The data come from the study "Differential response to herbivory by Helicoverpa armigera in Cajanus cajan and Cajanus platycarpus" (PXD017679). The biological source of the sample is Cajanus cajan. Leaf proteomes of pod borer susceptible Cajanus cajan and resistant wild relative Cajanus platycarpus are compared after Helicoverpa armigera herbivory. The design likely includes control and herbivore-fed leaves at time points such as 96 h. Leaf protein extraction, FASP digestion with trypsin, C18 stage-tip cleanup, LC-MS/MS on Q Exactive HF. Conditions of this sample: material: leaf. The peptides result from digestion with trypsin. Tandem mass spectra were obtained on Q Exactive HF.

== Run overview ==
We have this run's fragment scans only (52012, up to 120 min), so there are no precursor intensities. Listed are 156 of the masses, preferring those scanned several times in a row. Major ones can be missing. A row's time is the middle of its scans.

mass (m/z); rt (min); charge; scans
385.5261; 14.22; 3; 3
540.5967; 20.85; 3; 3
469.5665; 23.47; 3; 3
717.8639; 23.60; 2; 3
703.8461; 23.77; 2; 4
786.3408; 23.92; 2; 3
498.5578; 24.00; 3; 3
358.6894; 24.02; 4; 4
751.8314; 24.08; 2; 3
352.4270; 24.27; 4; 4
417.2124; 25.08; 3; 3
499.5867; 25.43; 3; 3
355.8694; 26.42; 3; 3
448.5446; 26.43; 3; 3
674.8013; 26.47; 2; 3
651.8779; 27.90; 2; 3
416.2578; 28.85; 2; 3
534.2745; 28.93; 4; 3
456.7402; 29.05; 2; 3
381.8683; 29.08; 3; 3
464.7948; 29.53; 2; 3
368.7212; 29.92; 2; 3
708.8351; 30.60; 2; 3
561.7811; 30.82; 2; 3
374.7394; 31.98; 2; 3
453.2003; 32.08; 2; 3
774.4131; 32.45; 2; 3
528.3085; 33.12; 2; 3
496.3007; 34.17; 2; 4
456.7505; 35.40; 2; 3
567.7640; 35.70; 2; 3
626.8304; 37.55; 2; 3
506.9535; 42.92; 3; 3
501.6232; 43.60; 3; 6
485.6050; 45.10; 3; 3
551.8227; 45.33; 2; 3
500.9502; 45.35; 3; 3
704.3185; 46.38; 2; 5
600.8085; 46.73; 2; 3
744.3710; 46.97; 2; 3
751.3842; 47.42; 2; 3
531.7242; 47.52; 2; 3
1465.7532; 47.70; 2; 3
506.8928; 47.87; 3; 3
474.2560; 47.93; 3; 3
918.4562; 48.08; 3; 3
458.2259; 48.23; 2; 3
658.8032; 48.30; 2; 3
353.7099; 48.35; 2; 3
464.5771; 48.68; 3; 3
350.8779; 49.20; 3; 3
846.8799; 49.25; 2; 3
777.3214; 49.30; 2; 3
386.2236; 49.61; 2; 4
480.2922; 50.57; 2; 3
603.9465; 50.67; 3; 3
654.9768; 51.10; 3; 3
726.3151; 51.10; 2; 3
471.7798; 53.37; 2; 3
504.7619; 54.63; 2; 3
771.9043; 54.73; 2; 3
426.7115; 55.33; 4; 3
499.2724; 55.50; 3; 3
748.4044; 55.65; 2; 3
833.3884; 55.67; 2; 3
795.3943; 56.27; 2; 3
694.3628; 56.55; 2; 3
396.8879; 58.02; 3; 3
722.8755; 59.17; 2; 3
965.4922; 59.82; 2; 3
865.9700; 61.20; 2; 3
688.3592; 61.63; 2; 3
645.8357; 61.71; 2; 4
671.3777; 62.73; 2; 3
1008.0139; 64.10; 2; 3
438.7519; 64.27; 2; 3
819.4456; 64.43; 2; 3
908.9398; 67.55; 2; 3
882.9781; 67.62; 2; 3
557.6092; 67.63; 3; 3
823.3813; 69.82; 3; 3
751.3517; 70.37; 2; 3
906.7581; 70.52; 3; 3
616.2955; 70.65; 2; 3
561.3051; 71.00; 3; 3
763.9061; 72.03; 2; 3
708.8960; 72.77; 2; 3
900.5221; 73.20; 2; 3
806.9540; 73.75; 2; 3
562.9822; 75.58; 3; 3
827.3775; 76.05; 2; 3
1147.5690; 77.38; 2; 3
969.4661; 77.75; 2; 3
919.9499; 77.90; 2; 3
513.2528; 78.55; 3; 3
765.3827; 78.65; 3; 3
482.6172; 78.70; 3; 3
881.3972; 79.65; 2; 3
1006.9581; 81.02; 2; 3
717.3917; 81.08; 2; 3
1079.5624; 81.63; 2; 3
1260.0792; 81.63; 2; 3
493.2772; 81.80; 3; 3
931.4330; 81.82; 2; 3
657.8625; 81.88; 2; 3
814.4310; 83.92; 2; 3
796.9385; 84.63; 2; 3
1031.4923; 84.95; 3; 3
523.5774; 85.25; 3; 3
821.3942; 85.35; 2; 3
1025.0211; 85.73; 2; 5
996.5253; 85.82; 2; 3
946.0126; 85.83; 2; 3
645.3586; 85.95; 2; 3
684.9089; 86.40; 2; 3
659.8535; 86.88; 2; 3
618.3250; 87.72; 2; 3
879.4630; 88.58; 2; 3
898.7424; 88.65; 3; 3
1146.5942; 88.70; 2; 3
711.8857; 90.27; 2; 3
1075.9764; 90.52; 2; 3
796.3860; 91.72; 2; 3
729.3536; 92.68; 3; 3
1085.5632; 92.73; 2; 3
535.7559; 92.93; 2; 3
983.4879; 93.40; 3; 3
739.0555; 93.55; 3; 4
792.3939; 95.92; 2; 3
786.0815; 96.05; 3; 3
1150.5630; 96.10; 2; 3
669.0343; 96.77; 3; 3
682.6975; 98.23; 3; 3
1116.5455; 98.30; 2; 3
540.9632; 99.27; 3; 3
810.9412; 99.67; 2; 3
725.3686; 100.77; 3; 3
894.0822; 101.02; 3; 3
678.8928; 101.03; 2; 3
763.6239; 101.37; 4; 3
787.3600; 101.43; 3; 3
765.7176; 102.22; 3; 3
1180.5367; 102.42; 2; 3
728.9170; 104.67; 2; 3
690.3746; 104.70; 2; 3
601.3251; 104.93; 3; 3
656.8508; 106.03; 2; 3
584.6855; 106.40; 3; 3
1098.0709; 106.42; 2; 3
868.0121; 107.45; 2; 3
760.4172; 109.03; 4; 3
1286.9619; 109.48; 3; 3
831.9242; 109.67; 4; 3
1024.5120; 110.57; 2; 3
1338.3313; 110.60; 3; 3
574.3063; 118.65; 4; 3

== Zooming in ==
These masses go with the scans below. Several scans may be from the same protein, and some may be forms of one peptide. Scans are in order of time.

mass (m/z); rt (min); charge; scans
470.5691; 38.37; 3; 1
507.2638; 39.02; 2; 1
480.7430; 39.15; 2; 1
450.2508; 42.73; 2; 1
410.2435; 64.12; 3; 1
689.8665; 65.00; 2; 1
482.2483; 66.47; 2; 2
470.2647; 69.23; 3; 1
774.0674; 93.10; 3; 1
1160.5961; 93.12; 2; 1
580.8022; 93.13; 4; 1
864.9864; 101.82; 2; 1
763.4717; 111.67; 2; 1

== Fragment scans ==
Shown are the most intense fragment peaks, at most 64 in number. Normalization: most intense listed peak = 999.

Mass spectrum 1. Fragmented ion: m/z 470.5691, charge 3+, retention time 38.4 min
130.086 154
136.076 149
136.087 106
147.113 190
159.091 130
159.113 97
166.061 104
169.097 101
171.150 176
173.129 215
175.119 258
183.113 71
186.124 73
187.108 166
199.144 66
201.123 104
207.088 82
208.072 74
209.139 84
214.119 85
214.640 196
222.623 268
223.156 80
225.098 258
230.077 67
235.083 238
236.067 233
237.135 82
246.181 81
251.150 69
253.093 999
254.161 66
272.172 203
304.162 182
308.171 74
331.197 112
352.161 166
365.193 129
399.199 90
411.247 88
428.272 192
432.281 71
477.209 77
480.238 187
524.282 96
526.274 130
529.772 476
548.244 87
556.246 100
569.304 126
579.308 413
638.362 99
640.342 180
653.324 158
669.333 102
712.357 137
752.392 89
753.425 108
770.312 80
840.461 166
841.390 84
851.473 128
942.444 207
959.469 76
Call: DHVVTEWDRPR
How sure: 0.99
Protein: (S)-2-hydroxy-acid oxidase (KK1_040791, A0A151R600)
Peak labels:
* 175.119 = y1
* 272.172 = y2
* 428.272 = y3
* 214.640 = y3^2+
* 365.193 = y5^2+
* 959.469 = y7
* 480.238 = y7^2+
* 529.772 = y8^2+
* 579.308 = y9^2+
* 253.093 = b2
* 352.161 = b3
* 254.161 = y2-18
* 411.247 = y3-17
* 526.274 = y4-17
* 712.357 = y5-17
* 841.390 = y6-17
* 942.444 = y7-17
* 235.083 = b2-18
* 225.098 = a2
* 171.150 = int VV-28
* 173.129 = int VT-28
* 183.113 = int VT-18
* 199.144 = int VV
* 201.123 = int VT
* 209.139 = int HV-28
* 237.135 = int HV
* 159.091 = imm. W

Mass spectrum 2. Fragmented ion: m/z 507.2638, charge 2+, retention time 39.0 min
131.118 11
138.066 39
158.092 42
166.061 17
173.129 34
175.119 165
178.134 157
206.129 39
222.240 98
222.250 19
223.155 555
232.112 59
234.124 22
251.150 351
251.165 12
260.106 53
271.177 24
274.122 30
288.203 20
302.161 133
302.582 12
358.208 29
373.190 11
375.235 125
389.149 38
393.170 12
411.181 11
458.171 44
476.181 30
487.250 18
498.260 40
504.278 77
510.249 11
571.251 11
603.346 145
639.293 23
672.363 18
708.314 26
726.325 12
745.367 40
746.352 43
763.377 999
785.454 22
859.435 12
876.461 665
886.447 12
Call: HLC(cam)VESIR
How sure: 0.99
Protein: Dihydroflavonol-4-reductase (KK1_020434, A0A151UA70)
Peak labels:
* 175.119 = y1
* 288.203 = y2
* 375.235 = y3
* 504.278 = y4
* 603.346 = y5
* 763.377 = y6
* 876.461 = y7
* 251.150 = b2
* 411.181 = b3
* 510.249 = b4
* 639.293 = b5
* 726.325 = b6
* 158.092 = y1-17
* 271.177 = y2-17
* 358.208 = y3-17
* 487.250 = y4-17
* 745.367 = y6-18
* 746.352 = y6-17
* 373.190 = y6-18^2+
* 859.435 = y7-17
* 393.170 = b3-18
* 708.314 = b6-18
* 223.155 = a2
* 498.260 = parent-18^2+
* 232.112 = int C(cam)V-28
* 260.106 = int C(cam)V
* 274.122 = int LC(cam)
* 389.149 = int C(cam)VE
* 476.181 = int C(cam)VES

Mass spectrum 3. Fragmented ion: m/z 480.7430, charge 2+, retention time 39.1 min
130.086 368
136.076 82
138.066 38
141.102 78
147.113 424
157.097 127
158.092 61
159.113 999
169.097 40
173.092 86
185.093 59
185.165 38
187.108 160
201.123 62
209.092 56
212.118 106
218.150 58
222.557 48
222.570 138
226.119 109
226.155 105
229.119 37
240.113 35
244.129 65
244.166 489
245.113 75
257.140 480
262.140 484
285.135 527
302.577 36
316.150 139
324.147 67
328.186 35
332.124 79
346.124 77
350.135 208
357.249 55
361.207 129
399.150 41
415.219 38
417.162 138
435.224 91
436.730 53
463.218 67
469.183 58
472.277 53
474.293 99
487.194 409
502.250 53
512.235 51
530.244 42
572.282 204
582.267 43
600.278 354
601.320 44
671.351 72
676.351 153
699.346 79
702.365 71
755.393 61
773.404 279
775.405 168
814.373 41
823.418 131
Call: HFSDLVDK
How sure: 0.99
Protein: Dihydroflavonol-4-reductase (KK1_020434, A0A151UA70)
Peak labels:
* 147.113 = y1
* 262.140 = y2
* 361.207 = y3
* 474.293 = y4
* 676.351 = y6
* 823.418 = y7
* 285.135 = b2
* 487.194 = b4
* 600.278 = b5
* 699.346 = b6
* 814.373 = b7
* 130.086 = y1-17
* 244.129 = y2-18
* 245.113 = y2-17
* 469.183 = b4-18
* 582.267 = b5-18
* 257.140 = a2
* 572.282 = a5
* 671.351 = a6
* 201.123 = int DL-28
* 229.119 = int DL
* 316.150 = int SDL
* 328.186 = int DLV
* 332.124 = int FSD-18
* 350.135 = int FSD
* 415.219 = int SDLV
* 463.218 = int FSDL

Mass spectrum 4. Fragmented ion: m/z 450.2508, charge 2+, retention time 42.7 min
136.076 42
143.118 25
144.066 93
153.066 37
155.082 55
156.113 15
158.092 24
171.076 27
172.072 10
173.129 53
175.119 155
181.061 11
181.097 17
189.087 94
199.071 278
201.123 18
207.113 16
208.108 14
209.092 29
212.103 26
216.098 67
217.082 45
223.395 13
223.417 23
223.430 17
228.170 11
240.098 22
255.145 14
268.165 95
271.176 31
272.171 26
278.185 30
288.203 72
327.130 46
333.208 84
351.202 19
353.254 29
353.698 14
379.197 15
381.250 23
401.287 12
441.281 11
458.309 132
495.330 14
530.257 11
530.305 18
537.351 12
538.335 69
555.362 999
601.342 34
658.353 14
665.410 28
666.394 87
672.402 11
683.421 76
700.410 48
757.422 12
Call: DTQPGLLR
How sure: 0.99
Protein: Dihydroflavonol-4-reductase (KK1_020434, A0A151UA70)
Peak labels:
* 175.119 = y1
* 288.203 = y2
* 401.287 = y3
* 458.309 = y4
* 555.362 = y5
* 278.185 = y5^2+
* 683.421 = y6
* 217.082 = b2
* 158.092 = y1-17
* 271.176 = y2-17
* 441.281 = y4-17
* 538.335 = y5-17
* 666.394 = y6-17
* 199.071 = b2-18
* 327.130 = b3-18
* 189.087 = a2
* 155.082 = int PG
* 268.165 = int PGL
* 381.250 = int PGLL

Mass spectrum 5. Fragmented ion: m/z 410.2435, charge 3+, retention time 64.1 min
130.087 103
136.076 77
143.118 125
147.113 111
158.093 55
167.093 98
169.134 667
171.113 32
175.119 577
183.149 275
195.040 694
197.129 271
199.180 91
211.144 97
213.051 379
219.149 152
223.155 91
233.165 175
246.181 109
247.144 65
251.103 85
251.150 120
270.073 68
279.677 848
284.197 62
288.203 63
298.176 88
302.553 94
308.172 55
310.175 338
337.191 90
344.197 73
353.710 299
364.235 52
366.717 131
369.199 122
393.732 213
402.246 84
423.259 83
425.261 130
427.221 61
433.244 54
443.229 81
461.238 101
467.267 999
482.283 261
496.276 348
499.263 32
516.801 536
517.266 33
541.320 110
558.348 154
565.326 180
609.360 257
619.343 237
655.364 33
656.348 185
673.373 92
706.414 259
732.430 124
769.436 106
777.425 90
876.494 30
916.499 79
Call: VPVFLDGGIRR
How sure: 0.99
Protein: (S)-2-hydroxy-acid oxidase (KK1_040791, A0A151R600)
Peak labels:
* 175.119 = y1
* 558.348 = y5
* 279.677 = y5^2+
* 673.373 = y6
* 337.191 = y6^2+
* 393.732 = y7^2+
* 467.267 = y8^2+
* 516.801 = y9^2+
* 565.326 = y10^2+
* 197.129 = b2
* 158.093 = y1-17
* 541.320 = y5-17
* 655.364 = y6-18
* 656.348 = y6-17
* 769.436 = y7-17
* 916.499 = y8-17
* 169.134 = a2
* 143.118 = int GI-28
* 171.113 = int GI
* 219.149 = int VF-28
* 247.144 = int VF
* 344.197 = int PVF

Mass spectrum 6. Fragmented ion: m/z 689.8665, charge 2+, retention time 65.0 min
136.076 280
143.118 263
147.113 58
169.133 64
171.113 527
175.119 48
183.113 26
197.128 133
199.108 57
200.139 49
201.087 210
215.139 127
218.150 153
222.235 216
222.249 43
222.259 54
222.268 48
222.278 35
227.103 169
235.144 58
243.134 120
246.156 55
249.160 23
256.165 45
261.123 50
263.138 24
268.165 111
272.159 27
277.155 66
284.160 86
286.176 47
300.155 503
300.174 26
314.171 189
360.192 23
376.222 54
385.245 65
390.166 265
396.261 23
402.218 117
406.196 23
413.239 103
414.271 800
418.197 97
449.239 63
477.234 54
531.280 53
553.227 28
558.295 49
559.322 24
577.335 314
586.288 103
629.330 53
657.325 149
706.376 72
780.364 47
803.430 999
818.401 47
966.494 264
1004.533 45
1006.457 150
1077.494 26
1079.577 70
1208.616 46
Call: VAELYPEYPVAK
How sure: 0.99
Protein: Dihydroflavonol-4-reductase (KK1_020434, A0A151UA70)
Peak labels:
* 147.113 = y1
* 218.150 = y2
* 414.271 = y4
* 577.335 = y5
* 706.376 = y6
* 803.430 = y7
* 402.218 = y7^2+
* 966.494 = y8
* 1079.577 = y9
* 1208.616 = y10
* 171.113 = b2
* 300.155 = b3
* 413.239 = b4
* 200.139 = y2-18
* 396.261 = y4-18
* 558.295 = b5-18
* 143.118 = a2
* 272.159 = a3
* 385.245 = a4
* 169.133 = int PV-28
* 197.128 = int PV
* 199.108 = int PE-28
* 201.087 = int AE
* 215.139 = int EL-28
* 227.103 = int PE
* 243.134 = int EL
* 249.160 = int LY-28
* 261.123 = int YP
* 268.165 = int PVA
* 277.155 = int LY
* 314.171 = int AEL
* 360.192 = int YPV
* 390.166 = int YPE
* 406.196 = int ELY
* 477.234 = int AELY
* 553.227 = int YPEY
* 586.288 = int PEYPV
* 657.325 = int PEYPVA
* 136.076 = imm. Y

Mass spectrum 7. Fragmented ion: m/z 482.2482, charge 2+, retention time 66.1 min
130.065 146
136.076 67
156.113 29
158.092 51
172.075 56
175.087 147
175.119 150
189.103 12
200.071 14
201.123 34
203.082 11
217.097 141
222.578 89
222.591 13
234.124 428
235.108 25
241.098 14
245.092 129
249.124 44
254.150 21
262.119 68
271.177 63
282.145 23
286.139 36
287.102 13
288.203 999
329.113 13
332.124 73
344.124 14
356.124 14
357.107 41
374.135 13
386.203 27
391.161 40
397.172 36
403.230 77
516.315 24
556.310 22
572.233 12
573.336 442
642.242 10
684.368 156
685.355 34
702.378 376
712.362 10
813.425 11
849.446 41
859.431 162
Call: NFEGLDLR
How sure: 0.99
Protein: (S)-2-hydroxy-acid oxidase (KK1_040791, A0A151R600)
Peak labels:
* 175.119 = y1
* 288.203 = y2
* 403.230 = y3
* 516.315 = y4
* 573.336 = y5
* 702.378 = y6
* 849.446 = y7
* 262.119 = b2
* 391.161 = b3
* 158.092 = y1-17
* 271.177 = y2-17
* 386.203 = y3-17
* 556.310 = y5-17
* 684.368 = y6-18
* 685.355 = y6-17
* 245.092 = b2-17
* 374.135 = b3-17
* 234.124 = a2
* 286.139 = int GLD

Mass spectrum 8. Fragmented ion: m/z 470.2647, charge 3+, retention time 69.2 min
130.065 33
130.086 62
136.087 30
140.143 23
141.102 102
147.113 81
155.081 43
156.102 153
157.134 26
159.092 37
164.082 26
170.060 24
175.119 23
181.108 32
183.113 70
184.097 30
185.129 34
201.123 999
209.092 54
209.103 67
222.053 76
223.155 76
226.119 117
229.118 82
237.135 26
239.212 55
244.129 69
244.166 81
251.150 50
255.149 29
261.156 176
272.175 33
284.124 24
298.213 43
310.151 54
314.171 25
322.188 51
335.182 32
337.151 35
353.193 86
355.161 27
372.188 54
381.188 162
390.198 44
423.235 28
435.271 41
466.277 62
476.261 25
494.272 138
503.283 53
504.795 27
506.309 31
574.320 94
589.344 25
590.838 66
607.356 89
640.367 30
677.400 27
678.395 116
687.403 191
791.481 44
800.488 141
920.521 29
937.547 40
Call: DIATAHILALENK
How sure: 0.99
Protein: Dihydroflavonol-4-reductase (KK1_020434, A0A151UA70)
Peak labels:
* 147.113 = y1
* 261.156 = y2
* 390.198 = y3
* 503.283 = y4
* 574.320 = y5
* 687.403 = y6
* 800.488 = y7
* 937.547 = y8
* 504.795 = y9^2+
* 590.838 = y11^2+
* 229.118 = b2
* 130.086 = y1-17
* 244.129 = y2-17
* 372.188 = y3-18
* 920.521 = y8-17
* 201.123 = a2
* 157.134 = int IA-28
* 181.108 = int AH-28
* 185.129 = int IA
* 209.103 = int AH
* 223.155 = int HI-28
* 251.150 = int HI
* 298.213 = int ILA
* 310.151 = int TAH
* 314.171 = int ALE
* 322.188 = int AHI
* 381.188 = int ATAH
* 423.235 = int TAHI
* 435.271 = int AHIL

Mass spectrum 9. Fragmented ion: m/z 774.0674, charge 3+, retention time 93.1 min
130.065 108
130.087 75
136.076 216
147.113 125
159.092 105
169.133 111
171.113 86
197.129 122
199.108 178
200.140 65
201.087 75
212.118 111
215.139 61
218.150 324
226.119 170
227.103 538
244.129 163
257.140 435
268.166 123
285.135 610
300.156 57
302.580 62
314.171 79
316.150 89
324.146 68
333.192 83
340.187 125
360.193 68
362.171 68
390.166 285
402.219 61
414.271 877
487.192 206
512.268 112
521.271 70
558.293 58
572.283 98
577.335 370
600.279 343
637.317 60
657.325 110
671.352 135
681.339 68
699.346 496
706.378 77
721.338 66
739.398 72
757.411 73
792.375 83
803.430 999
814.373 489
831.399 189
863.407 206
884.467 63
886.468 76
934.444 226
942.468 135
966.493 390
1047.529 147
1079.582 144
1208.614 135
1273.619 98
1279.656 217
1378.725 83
Compared with scan 6, this peptide measures about 941.46 Da heavier. The peaks in common include scan 6's y4, y5, y6, y7, y7^2+, y8, y9 and y10.
Call: HFSDLVDKVAELYPEYPVAK
How sure: 0.99
Protein: Dihydroflavonol-4-reductase (KK1_020434, A0A151UA70)
Peak labels:
* 147.113 = y1
* 218.150 = y2
* 414.271 = y4
* 577.335 = y5
* 706.378 = y6
* 803.430 = y7
* 402.219 = y7^2+
* 966.493 = y8
* 1079.582 = y9
* 1208.614 = y10
* 1279.656 = y11
* 1378.725 = y12
* 285.135 = b2
* 487.192 = b4
* 600.279 = b5
* 699.346 = b6
* 814.373 = b7
* 942.468 = b8
* 521.271 = b9^2+
* 130.087 = y1-17
* 200.140 = y2-18
* 681.339 = b6-18
* 512.268 = b9-18^2+
* 257.140 = a2
* 572.283 = a5
* 671.352 = a6
* 169.133 = int PV-28
* 171.113 = int VA
* 197.129 = int PV
* 199.108 = int PE-28
* 201.087 = int AE
* 227.103 = int PE
* 244.129 = int DK
* 268.166 = int PVA
* 300.156 = int VAE
* 314.171 = int AEL
* 316.150 = int SDL
* 360.193 = int YPV
* 390.166 = int YPE
* 657.325 = int PEYPVA
* 136.076 = imm. Y
Apparently also in the isolation window: WSPELAAAC(cam)EVWK (2+, m/z 773.87): y2 333.192, y5 721.338, y6 792.375, y7 863.407, y8 934.444, y9 1047.529, y11 1273.619

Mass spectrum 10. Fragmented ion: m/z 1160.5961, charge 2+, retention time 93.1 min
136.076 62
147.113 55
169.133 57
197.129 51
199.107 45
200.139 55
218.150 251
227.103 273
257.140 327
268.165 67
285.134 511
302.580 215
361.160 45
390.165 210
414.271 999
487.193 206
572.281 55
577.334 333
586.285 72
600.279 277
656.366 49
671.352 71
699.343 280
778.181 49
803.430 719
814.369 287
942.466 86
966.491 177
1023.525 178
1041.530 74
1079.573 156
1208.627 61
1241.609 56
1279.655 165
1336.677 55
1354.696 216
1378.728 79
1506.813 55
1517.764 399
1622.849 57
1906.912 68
The same neutral mass as scan 9, at another charge and at about the same time. The peaks in common include scan 9's y4, y5, y7, y8, y9, y10, y11 and y12.
Call: HFSDLVDKVAELYPEYPVAK
How sure: 0.99
Protein: Dihydroflavonol-4-reductase (KK1_020434, A0A151UA70)
Peak labels:
* 147.113 = y1
* 218.150 = y2
* 414.271 = y4
* 577.334 = y5
* 803.430 = y7
* 966.491 = y8
* 1079.573 = y9
* 1208.627 = y10
* 1279.655 = y11
* 1378.728 = y12
* 1506.813 = y13
* 285.134 = b2
* 487.193 = b4
* 600.279 = b5
* 699.343 = b6
* 814.369 = b7
* 942.466 = b8
* 1041.530 = b9
* 1241.609 = b11
* 1354.696 = b12
* 1517.764 = b13
* 1906.912 = b16
* 200.139 = y2-18
* 1023.525 = b9-18
* 1336.677 = b12-18
* 257.140 = a2
* 572.281 = a5
* 671.352 = a6
* 169.133 = int PV-28
* 197.129 = int PV
* 199.107 = int PE-28
* 227.103 = int PE
* 268.165 = int PVA
* 390.165 = int YPE
* 586.285 = int PEYPV
* 136.076 = imm. Y

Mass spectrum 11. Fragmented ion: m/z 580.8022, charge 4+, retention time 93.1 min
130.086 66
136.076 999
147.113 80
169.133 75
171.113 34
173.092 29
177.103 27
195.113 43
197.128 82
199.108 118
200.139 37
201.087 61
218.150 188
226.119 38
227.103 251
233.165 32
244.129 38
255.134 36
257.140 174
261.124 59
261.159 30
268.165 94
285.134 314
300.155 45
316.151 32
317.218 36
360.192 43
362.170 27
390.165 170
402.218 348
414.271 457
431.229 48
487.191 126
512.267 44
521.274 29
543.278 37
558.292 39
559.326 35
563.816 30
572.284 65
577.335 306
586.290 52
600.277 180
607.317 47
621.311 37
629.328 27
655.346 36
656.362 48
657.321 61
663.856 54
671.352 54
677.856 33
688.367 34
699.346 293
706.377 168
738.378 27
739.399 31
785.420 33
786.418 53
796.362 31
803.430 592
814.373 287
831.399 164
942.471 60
Same neutral mass as scan 9, at another charge and at about the same time. Recurring here: that scan's b9^2+, y1, y2, y4, y5, y6, y7 and y7^2+.
Call: HFSDLVDKVAELYPEYPVAK
How sure: 0.99
Protein: Dihydroflavonol-4-reductase (KK1_020434, A0A151UA70)
Peak labels:
* 147.113 = y1
* 218.150 = y2
* 317.218 = y3
* 414.271 = y4
* 577.335 = y5
* 706.377 = y6
* 803.430 = y7
* 402.218 = y7^2+
* 285.134 = b2
* 487.191 = b4
* 600.277 = b5
* 699.346 = b6
* 814.373 = b7
* 942.471 = b8
* 521.274 = b9^2+
* 621.311 = b11^2+
* 677.856 = b12^2+
* 130.086 = y1-17
* 200.139 = y2-18
* 688.367 = y6-18
* 785.420 = y7-18
* 796.362 = b7-18
* 512.267 = b9-18^2+
* 257.140 = a2
* 572.284 = a5
* 671.352 = a6
* 169.133 = int PV-28
* 171.113 = int VA
* 173.092 = int AE-28
* 197.128 = int PV
* 199.108 = int PE-28
* 201.087 = int AE
* 227.103 = int PE
* 244.129 = int DK
* 261.124 = int YP
* 268.165 = int PVA
* 300.155 = int VAE
* 316.151 = int SDL
* 360.192 = int YPV
* 390.165 = int YPE
* 431.229 = int YPVA
* 586.290 = int PEYPV
* 657.321 = int PEYPVA
* 136.076 = imm. Y

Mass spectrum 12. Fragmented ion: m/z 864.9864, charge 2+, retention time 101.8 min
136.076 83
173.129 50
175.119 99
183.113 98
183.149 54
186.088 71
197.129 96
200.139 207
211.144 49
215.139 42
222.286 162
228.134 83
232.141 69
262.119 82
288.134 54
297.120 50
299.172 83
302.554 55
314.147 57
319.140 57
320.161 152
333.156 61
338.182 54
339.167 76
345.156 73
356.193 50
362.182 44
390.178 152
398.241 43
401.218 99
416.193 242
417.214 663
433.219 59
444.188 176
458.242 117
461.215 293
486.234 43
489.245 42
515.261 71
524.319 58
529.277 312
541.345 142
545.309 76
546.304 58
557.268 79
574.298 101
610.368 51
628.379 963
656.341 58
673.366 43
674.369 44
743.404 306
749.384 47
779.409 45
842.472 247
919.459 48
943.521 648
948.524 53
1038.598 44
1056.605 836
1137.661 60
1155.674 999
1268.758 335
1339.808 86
Call: AGFNAIVLTVDSPVLGR
How sure: 0.99
Protein: (S)-2-hydroxy-acid oxidase (KK1_040791, A0A151R600)
Peak labels:
* 175.119 = y1
* 232.141 = y2
* 541.345 = y5
* 628.379 = y6
* 743.404 = y7
* 842.472 = y8
* 943.521 = y9
* 1056.605 = y10
* 1155.674 = y11
* 1268.758 = y12
* 390.178 = b4
* 461.215 = b5
* 574.298 = b6
* 673.366 = b7
* 524.319 = y5-17
* 610.368 = y6-18
* 1038.598 = y10-18
* 1137.661 = y11-18
* 444.188 = b5-17
* 557.268 = b6-17
* 656.341 = b7-17
* 362.182 = a4
* 433.219 = a5
* 546.304 = a6
* 186.088 = int NA
* 197.129 = int PV
* 215.139 = int LT
* 262.119 = int FN
* 299.172 = int NAI
* 319.140 = int GFN
* 333.156 = int FNA
* 398.241 = int NAIV

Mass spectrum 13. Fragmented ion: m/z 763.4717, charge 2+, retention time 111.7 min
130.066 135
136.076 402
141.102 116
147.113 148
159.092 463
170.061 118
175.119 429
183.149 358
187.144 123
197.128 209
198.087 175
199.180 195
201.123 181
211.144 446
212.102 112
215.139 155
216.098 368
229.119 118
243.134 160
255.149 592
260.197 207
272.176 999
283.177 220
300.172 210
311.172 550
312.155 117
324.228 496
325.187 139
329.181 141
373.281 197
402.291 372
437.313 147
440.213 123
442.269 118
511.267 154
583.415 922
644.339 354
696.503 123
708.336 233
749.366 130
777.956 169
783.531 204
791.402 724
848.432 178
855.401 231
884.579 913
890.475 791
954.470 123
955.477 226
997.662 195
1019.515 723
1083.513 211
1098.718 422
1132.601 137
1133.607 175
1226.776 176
Call: WLQTITSLPIILK
How sure: 0.99
Protein: (S)-2-hydroxy-acid oxidase (KK1_040791, A0A151R600)
Peak labels:
* 147.113 = y1
* 260.197 = y2
* 373.281 = y3
* 583.415 = y5
* 696.503 = y6
* 783.531 = y7
* 884.579 = y8
* 997.662 = y9
* 1098.718 = y10
* 1226.776 = y11
* 300.172 = b2
* 511.267 = b4-18
* 272.176 = a2
* 324.228 = int LPI
* 437.313 = int LPII
* 159.092 = imm. W

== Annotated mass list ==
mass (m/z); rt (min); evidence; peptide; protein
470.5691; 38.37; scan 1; DHVVTEWDRPR; (S)-2-hydroxy-acid oxidase (A0A151R600)
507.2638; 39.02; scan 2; HLC(cam)VESIR; Dihydroflavonol-4-reductase (A0A151UA70)
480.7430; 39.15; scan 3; HFSDLVDK; Dihydroflavonol-4-reductase (A0A151UA70)
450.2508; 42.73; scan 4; DTQPGLLR; Dihydroflavonol-4-reductase (A0A151UA70)
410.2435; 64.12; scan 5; VPVFLDGGIRR; (S)-2-hydroxy-acid oxidase (A0A151R600)
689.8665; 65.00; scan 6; VAELYPEYPVAK; Dihydroflavonol-4-reductase (A0A151UA70)
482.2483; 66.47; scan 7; NFEGLDLR; (S)-2-hydroxy-acid oxidase (A0A151R600)
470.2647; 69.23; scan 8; DIATAHILALENK; Dihydroflavonol-4-reductase (A0A151UA70)
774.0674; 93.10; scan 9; HFSDLVDKVAELYPEYPVAK; Dihydroflavonol-4-reductase (A0A151UA70)
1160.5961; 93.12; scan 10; HFSDLVDKVAELYPEYPVAK; Dihydroflavonol-4-reductase (A0A151UA70)
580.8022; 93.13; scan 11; HFSDLVDKVAELYPEYPVAK; Dihydroflavonol-4-reductase (A0A151UA70)
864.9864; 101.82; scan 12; AGFNAIVLTVDSPVLGR; (S)-2-hydroxy-acid oxidase (A0A151R600)
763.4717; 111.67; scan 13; WLQTITSLPIILK; (S)-2-hydroxy-acid oxidase (A0A151R600)

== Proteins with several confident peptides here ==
- Scans 1, 5, 7, 12 and 13: 5 peptides of (S)-2-hydroxy-acid oxidase (KK1_040791, A0A151R600). These scans cover residues 165-181, 200-207, 242-254, 304-314 and 376-386 of its 391 residues.
- Scans 2, 3, 4, 6, 8, 9, 10 and 11: 6 peptides of Dihydroflavonol-4-reductase (KK1_020434, A0A151UA70). These scans cover residues 228-240, 246-273 and 277-284 of its 321 residues.